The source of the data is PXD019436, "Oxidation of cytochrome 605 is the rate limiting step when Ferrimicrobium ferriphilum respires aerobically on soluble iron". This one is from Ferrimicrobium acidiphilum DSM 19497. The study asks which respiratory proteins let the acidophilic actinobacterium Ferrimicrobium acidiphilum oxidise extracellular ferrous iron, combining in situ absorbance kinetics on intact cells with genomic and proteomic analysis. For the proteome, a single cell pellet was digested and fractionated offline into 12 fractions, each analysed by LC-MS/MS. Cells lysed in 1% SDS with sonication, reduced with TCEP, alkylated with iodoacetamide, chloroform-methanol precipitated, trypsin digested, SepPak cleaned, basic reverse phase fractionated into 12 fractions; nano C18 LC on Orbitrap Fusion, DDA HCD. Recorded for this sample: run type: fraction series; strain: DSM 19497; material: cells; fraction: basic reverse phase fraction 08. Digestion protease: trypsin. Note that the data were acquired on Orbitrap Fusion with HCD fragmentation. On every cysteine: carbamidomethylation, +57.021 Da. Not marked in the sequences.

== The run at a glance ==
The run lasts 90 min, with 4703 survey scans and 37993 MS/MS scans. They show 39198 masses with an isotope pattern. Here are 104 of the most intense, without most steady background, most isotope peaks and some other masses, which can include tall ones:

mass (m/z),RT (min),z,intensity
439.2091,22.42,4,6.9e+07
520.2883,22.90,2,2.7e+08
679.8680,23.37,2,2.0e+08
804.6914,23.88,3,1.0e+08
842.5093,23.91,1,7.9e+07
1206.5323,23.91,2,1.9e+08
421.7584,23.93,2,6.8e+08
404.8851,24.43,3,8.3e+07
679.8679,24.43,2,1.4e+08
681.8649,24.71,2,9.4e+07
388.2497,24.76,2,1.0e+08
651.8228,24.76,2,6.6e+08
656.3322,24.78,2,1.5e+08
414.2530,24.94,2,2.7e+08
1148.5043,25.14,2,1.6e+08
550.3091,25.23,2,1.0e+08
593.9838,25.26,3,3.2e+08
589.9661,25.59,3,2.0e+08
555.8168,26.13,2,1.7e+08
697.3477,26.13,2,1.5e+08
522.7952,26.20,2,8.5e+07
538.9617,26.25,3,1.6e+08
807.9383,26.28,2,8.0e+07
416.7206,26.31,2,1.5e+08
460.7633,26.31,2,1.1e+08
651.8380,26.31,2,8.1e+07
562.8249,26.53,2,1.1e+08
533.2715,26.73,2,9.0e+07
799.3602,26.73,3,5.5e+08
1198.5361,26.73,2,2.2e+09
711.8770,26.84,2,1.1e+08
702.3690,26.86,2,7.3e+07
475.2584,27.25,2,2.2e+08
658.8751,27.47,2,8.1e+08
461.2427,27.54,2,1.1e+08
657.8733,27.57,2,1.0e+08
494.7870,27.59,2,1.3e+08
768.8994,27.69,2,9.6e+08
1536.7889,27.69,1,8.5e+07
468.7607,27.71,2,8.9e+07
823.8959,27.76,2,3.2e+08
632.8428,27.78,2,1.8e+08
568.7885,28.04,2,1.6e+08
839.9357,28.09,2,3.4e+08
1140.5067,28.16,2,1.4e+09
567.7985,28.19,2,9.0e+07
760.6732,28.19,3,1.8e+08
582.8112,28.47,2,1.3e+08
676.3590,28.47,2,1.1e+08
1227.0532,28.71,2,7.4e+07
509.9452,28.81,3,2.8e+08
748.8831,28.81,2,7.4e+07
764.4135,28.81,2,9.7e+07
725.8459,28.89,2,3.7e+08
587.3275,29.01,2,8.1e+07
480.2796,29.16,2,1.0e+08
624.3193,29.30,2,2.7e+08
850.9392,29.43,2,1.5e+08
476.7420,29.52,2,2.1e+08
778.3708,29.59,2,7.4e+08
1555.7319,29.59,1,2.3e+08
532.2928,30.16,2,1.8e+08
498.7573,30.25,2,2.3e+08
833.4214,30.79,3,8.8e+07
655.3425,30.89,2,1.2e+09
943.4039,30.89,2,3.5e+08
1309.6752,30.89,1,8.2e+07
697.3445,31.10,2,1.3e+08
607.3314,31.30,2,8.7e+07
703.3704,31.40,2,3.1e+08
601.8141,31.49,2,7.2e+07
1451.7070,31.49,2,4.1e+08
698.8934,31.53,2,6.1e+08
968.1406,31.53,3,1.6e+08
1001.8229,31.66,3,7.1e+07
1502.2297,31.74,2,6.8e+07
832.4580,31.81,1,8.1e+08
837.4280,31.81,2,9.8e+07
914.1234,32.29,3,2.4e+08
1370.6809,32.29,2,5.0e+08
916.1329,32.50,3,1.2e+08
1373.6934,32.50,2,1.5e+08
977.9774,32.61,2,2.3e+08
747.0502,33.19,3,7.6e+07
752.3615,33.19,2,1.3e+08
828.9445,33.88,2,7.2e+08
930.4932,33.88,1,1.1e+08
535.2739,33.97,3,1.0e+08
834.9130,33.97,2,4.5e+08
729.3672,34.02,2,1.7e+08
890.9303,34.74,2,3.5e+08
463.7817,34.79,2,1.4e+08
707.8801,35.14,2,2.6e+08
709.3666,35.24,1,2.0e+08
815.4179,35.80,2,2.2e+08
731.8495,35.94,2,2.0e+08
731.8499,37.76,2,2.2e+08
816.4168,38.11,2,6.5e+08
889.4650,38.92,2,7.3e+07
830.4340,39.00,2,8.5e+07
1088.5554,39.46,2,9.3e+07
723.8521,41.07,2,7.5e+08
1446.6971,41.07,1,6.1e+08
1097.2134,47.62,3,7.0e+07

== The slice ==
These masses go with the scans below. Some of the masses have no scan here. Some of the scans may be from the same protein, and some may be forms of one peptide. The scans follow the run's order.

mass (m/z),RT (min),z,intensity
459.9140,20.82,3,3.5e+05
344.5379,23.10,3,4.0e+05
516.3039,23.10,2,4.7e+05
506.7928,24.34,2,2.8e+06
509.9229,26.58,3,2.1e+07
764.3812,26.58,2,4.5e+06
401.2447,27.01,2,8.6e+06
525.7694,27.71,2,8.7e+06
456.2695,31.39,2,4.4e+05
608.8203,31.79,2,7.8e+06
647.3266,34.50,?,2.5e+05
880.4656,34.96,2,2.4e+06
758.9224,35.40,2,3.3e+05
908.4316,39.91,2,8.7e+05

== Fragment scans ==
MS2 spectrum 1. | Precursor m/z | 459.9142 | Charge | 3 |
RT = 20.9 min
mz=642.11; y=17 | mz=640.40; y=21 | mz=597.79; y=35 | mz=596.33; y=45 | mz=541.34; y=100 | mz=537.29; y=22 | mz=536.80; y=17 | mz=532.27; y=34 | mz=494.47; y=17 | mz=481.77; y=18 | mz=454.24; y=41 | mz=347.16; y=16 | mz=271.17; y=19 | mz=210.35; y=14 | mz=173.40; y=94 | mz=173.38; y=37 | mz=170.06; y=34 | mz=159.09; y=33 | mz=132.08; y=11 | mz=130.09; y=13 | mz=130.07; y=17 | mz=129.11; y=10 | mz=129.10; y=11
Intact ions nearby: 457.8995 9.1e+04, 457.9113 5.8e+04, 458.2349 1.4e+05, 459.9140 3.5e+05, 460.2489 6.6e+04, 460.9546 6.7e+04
Match: WTQGQHVPPSIK
Certainty: good
Source protein: Phosphodiester glycosidase domain-containing protein (FEAC_01260, A0A0D8FYJ1)
Matched peaks:
y1-H2O: 129.10
y1-NH3: 130.09
immonium W: 159.09
y5++: 271.17
prec-NH3+++: 454.24
y9++: 481.77
y10-H2O++: 536.80
y10-NH3++: 537.29
y5: 541.34
y11++: 596.33
y6: 640.40

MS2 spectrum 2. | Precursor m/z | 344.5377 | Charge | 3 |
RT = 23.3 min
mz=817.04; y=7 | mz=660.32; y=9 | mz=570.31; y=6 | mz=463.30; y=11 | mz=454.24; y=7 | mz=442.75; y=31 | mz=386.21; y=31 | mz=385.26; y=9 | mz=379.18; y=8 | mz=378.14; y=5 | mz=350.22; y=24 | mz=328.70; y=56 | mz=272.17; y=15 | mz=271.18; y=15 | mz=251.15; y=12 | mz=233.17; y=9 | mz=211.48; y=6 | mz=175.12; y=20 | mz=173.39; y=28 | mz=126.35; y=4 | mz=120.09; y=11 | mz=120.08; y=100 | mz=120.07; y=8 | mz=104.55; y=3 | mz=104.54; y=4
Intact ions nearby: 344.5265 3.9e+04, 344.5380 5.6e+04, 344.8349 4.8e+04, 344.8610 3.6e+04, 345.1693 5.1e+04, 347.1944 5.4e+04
Match: LHVIPEAPR
Certainty: good
Source protein: NfeD-like C-terminal domain-containing protein (FEAC_06410, A0A0D8FYM3)
Matched peaks:
y1: 175.12
b2: 251.15
y2: 272.17
b3: 350.22
y4-H2O: 454.24
b4: 463.30

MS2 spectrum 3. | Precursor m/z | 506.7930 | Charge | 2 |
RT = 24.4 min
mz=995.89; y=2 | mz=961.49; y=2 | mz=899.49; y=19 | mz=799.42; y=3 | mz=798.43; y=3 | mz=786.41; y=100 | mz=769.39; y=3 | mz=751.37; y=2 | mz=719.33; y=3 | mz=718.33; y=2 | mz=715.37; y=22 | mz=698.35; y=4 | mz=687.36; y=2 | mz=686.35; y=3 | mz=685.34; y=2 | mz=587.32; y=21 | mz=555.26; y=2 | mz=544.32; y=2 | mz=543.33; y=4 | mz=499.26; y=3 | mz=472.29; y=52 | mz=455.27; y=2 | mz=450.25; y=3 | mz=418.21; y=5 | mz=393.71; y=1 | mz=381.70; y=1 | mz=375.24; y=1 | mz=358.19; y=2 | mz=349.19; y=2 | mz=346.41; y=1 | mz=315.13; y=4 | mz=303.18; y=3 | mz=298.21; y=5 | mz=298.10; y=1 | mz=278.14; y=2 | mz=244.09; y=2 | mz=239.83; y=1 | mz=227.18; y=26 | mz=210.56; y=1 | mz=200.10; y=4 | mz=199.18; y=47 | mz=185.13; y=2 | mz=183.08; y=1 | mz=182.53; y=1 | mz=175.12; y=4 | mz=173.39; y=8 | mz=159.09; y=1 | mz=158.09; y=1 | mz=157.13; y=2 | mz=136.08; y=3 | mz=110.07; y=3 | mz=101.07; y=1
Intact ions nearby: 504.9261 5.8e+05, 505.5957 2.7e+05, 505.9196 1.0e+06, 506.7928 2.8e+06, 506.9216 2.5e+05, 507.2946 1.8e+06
Match: ILAQDPISR
Certainty: firm
Source protein: S-adenosylmethionine synthase (metK, A0A0D8FST6)
Matched peaks:
immonium Q: 101.07
internal LA-CO: 157.13
y1-NH3: 158.09
y1: 175.12
internal LA: 185.13
a2: 199.18
internal AQ: 200.10
b2: 227.18
internal QD: 244.09
b3: 298.21
internal AQD: 315.13
y6-H2O++: 349.19
y6++: 358.19
y3: 375.24
y7++: 393.71
y8++: 450.25
y4: 472.29
y5: 587.32
y6-NH3: 698.35
y6: 715.37
y7-NH3: 769.39
y7: 786.41
y8: 899.49

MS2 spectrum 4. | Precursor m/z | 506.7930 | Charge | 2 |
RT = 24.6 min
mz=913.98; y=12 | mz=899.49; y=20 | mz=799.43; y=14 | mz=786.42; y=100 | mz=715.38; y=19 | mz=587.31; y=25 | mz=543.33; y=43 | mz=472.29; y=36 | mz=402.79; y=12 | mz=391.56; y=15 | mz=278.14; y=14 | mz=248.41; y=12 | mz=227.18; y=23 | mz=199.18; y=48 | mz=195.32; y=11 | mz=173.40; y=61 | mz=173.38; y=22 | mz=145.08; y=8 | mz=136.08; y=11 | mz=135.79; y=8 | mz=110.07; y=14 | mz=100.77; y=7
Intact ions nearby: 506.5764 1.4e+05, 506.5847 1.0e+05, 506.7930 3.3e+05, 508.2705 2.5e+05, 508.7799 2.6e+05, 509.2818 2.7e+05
Same precursor as scan 3 and at about the same time. Shared peaks include scan 3's b2, y4, y5, y6, y7 and y8.
Match: ILAQDPISR
Certainty: firm
Source protein: S-adenosylmethionine synthase (metK, A0A0D8FST6)
Matched peaks:
a2: 199.18
b2: 227.18
y4: 472.29
y5: 587.31
y6: 715.38
y7: 786.42
y8: 899.49

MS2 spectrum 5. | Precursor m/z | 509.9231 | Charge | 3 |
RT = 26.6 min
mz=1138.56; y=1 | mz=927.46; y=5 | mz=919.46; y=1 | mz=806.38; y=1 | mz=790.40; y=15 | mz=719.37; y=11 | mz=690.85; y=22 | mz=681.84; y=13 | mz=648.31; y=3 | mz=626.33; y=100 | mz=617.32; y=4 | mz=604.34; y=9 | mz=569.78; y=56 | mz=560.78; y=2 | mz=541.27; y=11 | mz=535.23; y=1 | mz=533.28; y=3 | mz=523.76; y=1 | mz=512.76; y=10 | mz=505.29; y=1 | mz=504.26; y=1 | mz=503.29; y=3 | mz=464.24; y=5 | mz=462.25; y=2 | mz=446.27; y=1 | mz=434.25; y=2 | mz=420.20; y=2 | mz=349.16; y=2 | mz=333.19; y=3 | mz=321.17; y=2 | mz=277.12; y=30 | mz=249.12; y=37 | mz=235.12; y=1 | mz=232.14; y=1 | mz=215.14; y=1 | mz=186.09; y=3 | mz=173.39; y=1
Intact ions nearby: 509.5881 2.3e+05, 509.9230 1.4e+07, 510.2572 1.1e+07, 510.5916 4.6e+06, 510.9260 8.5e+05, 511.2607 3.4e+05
Match: FEIGGPHADTGLTGR
Certainty: firm
Source protein: S-adenosylmethionine synthase (metK, A0A0D8FST6)
Matched peaks:
internal LT: 215.14
y2: 232.14
internal PH: 235.12
a2: 249.12
b2: 277.12
y3: 333.19
internal GGPH: 349.16
y4: 446.27
y9++: 464.24
y5: 503.29
y10++: 512.76
y11++: 541.27
y12-H2O++: 560.78
y12++: 569.78
y6: 604.34
y13-H2O++: 617.32
y13++: 626.33
y14-H2O++: 681.84
y14++: 690.85
y7: 719.37
y8: 790.40
y9: 927.46
y12: 1138.56

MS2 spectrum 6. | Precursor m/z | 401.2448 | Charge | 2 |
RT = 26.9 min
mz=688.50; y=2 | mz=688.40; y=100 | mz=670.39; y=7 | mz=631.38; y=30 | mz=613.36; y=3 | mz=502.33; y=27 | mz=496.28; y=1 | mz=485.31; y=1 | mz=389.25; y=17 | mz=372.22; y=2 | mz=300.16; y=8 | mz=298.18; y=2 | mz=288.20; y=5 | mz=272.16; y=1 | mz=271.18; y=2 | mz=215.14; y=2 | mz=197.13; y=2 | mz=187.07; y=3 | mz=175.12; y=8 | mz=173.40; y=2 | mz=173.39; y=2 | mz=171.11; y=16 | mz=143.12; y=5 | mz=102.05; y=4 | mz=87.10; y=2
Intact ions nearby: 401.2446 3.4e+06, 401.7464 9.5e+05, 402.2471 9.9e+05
Match: LGELTLR
Certainty: firm
Source protein: Ribose-phosphate pyrophosphokinase (prs, A0A0D8FVT9)
Matched peaks:
immonium E: 102.05
a2: 143.12
b2: 171.11
y1: 175.12
internal GE: 187.07
internal LT-H2O: 197.13
internal LT: 215.14
y2-NH3: 271.18
a3: 272.16
y2: 288.20
b3: 300.16
y3-NH3: 372.22
y3: 389.25
y4-NH3: 485.31
b5-H2O: 496.28
y4: 502.33
y5-H2O: 613.36
y5: 631.38
y6-H2O: 670.39
y6: 688.40

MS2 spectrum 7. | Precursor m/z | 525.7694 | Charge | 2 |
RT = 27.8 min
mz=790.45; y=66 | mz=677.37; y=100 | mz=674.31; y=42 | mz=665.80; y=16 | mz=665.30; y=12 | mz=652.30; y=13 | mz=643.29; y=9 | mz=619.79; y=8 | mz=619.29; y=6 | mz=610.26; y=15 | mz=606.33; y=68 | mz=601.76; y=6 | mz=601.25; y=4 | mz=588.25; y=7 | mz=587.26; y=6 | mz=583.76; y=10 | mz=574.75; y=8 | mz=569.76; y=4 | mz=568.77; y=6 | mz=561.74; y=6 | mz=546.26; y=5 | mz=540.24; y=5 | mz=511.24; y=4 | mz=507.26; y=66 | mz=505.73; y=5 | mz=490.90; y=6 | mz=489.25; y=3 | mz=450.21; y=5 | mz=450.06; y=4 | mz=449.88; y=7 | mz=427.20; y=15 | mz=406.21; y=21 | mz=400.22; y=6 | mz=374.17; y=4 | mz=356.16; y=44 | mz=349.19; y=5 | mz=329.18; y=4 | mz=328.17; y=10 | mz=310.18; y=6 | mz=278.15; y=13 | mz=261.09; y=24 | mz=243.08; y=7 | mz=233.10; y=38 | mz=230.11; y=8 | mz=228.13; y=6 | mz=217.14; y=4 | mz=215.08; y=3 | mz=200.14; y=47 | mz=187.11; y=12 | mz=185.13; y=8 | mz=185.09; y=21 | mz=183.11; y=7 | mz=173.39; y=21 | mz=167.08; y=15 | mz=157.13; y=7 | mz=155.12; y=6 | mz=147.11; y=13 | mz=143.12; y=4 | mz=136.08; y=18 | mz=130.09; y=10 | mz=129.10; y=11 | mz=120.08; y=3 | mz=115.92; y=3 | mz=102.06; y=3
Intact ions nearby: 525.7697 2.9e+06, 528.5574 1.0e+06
Match: EMLAVTGAMK
Certainty: firm
Source protein: Dihydroxy-acid dehydratase (ilvD, A0A0D8FWM1)
Matched peaks:
a1: 102.06
y1-H2O: 129.10
y1-NH3: 130.09
y1: 147.11
internal LA-CO: 157.13
internal LA: 185.13
internal TGA: 230.11
a2: 233.10
b2-H2O: 243.08
b2: 261.09
y2: 278.15
internal AVTG: 329.18
y3: 349.19
b3-H2O: 356.16
b3: 374.17
y4: 406.21
b4-H2O: 427.20
y5-H2O: 489.25
y5: 507.26
y6: 606.33
y7: 677.37
y8: 790.45

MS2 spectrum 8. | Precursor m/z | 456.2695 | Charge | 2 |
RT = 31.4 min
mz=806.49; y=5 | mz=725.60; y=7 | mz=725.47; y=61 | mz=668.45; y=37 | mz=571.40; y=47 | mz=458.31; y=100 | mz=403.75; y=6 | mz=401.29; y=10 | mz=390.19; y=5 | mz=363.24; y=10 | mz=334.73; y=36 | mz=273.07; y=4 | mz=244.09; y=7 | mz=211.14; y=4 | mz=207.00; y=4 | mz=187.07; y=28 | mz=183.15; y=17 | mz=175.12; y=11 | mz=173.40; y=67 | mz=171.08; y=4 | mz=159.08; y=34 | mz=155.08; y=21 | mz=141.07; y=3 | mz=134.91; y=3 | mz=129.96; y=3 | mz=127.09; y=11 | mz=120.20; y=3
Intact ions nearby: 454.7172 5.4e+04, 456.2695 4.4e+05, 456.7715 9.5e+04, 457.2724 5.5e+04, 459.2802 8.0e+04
Match: DAGPIGLIR
Certainty: firm
Source protein: Dihydroxy-acid dehydratase (ilvD, A0A0D8FWM1)
Matched peaks:
internal GP-CO: 127.09
internal GP: 155.08
a2: 159.08
y1: 175.12
internal PI-CO: 183.15
b2: 187.07
internal PI: 211.14
b3: 244.09
y6++: 334.73
y7++: 363.24
y3: 401.29
y4: 458.31
y5: 571.40
y6: 668.45
y7: 725.47

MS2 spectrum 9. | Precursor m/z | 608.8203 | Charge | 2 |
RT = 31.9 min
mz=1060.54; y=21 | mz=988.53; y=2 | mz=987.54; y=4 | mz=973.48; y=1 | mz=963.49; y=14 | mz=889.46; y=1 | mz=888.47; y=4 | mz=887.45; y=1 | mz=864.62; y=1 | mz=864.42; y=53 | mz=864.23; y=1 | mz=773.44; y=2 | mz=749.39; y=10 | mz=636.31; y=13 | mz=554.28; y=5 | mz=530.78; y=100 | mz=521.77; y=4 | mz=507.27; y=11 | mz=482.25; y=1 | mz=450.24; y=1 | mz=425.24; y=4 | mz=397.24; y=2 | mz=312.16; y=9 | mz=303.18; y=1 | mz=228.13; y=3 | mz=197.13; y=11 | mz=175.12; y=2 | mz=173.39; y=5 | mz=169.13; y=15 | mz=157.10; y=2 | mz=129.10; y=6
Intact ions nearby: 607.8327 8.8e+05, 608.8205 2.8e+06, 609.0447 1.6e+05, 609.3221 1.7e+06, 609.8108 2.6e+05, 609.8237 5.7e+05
Match: GVPVDLEGFQR
Certainty: firm
Source protein: Alanine--tRNA ligase (alaS, A0A0D8FXD1)
Matched peaks:
a2: 129.10
b2: 157.10
internal VP-CO: 169.13
y1: 175.12
internal VP: 197.13
y2: 303.18
internal PVD: 312.16
internal PVDL: 425.24
y4: 507.27
y9-H2O++: 521.77
y9++: 530.78
internal PVDLE: 554.28
y5: 636.31
y6: 749.39
y7: 864.42
y8: 963.49
y9: 1060.54

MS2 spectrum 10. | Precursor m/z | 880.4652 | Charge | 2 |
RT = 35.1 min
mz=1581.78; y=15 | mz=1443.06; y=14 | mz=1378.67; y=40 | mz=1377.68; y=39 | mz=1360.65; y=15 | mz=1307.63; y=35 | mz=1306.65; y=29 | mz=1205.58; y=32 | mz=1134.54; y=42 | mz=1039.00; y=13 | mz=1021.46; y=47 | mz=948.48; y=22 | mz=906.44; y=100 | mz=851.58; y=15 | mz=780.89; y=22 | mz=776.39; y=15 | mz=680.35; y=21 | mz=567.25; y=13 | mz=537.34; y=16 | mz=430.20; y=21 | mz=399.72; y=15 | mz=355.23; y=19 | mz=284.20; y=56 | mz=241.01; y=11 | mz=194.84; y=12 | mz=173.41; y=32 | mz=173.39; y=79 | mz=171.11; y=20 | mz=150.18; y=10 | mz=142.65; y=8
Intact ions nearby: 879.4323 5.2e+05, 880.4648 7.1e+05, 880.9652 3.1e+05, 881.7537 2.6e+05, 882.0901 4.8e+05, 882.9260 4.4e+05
Match: VALVATAIDPELHPANE
Certainty: firm
Source protein: Alanine--tRNA ligase (alaS, A0A0D8FXD1)
Matched peaks:
b2: 171.11
b3: 284.20
y4: 430.20
b6-H2O: 537.34
y5: 567.25
y6: 680.35
y8: 906.44
y9: 1021.46
y10: 1134.54
y11: 1205.58
y12: 1306.65
y13-NH3: 1360.65
y13: 1377.68
y13 isotope: 1378.67

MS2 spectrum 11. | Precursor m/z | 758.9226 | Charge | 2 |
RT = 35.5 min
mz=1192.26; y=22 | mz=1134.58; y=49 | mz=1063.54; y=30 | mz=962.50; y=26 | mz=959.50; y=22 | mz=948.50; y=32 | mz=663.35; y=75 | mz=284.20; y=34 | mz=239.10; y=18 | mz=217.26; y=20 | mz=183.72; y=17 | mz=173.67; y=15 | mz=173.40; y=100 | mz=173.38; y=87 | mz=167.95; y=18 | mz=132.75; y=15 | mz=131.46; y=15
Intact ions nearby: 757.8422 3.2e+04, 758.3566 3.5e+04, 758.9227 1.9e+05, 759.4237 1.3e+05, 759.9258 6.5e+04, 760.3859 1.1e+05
Relative to scan 10, the neutral mass is about 243.09 Da lighter. The peaks in common include scan 10's b3. Shifted by that mass: scan 10's y8 to 663.35 (y6 here), y11 to 962.50 (y9 here), y13 to 1134.58 (y11 here).
Match: VALVATAIDPELHPA
Certainty: good
Source protein: Alanine--tRNA ligase (alaS, A0A0D8FXD1)
Matched peaks:
b3: 284.20
y6: 663.35
y9: 962.50
y10: 1063.54
y11: 1134.58

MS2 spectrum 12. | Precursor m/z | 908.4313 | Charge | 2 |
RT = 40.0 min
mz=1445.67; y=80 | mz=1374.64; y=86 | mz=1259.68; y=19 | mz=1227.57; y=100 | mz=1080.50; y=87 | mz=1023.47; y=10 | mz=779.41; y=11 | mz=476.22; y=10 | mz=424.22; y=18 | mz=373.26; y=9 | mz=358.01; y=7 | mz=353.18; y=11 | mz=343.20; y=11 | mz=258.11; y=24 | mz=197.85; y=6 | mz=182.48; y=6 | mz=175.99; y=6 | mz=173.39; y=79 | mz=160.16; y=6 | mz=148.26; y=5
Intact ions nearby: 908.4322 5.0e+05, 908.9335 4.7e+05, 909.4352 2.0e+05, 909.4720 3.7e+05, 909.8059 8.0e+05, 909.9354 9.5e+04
Match: EGAIAFFGDQ(+0.98)YQDVVR
Certainty: good
Alternative assignments: EGAIAFFGDQYQ(+0.98)DVVR (speculative)
Source protein: Alanine--tRNA ligase (alaS, A0A0D8FXD1)
Matched peaks under the best match:
b3: 258.11
b4-H2O: 353.18
y3: 373.26
b5-H2O: 424.22
y6: 779.41
y8: 1023.47
y9: 1080.50
y10: 1227.57
y11: 1374.64
y12: 1445.67

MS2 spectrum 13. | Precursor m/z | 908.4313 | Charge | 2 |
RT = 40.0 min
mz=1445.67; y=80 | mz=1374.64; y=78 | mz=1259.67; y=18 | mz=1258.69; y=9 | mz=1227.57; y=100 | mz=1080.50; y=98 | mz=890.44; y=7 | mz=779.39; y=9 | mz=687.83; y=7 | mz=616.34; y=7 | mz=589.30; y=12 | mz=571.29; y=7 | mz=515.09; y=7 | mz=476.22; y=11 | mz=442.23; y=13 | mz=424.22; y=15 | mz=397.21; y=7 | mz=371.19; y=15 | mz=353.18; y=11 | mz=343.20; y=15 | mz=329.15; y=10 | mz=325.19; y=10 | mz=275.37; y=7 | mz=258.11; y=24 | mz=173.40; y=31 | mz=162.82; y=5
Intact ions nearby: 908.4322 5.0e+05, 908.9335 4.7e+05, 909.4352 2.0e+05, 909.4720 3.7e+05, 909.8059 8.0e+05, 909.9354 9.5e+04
The same precursor as scan 12 and at about the same time. The peaks in common include scan 12's b3, y9, y10, y11 and y12.
Match: EGAIAFFGDQ(+0.98)YQDVVR
Certainty: fair
Source protein: Alanine--tRNA ligase (alaS, A0A0D8FXD1), if the peptide is right
Matched peaks:
b3: 258.11
a4: 343.20
b4-H2O: 353.18
b4: 371.19
b5-H2O: 424.22
b5: 442.23
b6-H2O: 571.29
b6: 589.30
y5: 616.34
y11++: 687.83
y7-H2O: 890.44
y9: 1080.50
y10: 1227.57
y11: 1374.64
y12: 1445.67

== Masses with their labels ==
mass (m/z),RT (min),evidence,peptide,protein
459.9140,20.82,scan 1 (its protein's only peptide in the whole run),WTQGQHVPPSIK,Phosphodiester glycosidase domain-containing protein (A0A0D8FYJ1) (rests on one peptide)
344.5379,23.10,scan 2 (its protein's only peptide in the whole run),LHVIPEAPR,NfeD-like C-terminal domain-containing protein (A0A0D8FYM3) (rests on one peptide)
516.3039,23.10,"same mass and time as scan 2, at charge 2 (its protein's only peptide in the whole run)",LHVIPEAPR,NfeD-like C-terminal domain-containing protein (A0A0D8FYM3) (rests on one peptide)
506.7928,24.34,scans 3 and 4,ILAQDPISR,metK
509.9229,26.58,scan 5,FEIGGPHADTGLTGR,metK
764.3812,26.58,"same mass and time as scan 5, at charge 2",FEIGGPHADTGLTGR,metK
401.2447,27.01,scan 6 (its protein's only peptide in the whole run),LGELTLR,prs (rests on one peptide)
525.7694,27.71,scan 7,EMLAVTGAMK,ilvD
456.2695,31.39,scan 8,DAGPIGLIR,ilvD
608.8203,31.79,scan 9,GVPVDLEGFQR,alaS
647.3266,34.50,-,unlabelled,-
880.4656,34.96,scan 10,VALVATAIDPELHPANE,alaS
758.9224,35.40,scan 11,VALVATAIDPELHPA,alaS
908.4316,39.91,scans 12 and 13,EGAIAFFGDQ(+0.98)YQDVVR (site uncertain),alaS

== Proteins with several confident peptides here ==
- Scans 3, 4 and 5: 2 peptides of S-adenosylmethionine synthase (metK, A0A0D8FST6). These scans cover residues 31-39 and 241-255 of its 395 residues.
- Scans 7 and 8: 2 peptides of Dihydroxy-acid dehydratase (ilvD, A0A0D8FWM1). These scans cover residues 450-459 and 493-501 of its 561 residues.
- Scans 9, 10, 11 and 12: 4 peptides of Alanine--tRNA ligase (alaS, A0A0D8FXD1). These scans cover residues 404-414, 625-640 and 794-810 of its 855 residues. Scan 13 may belong here too.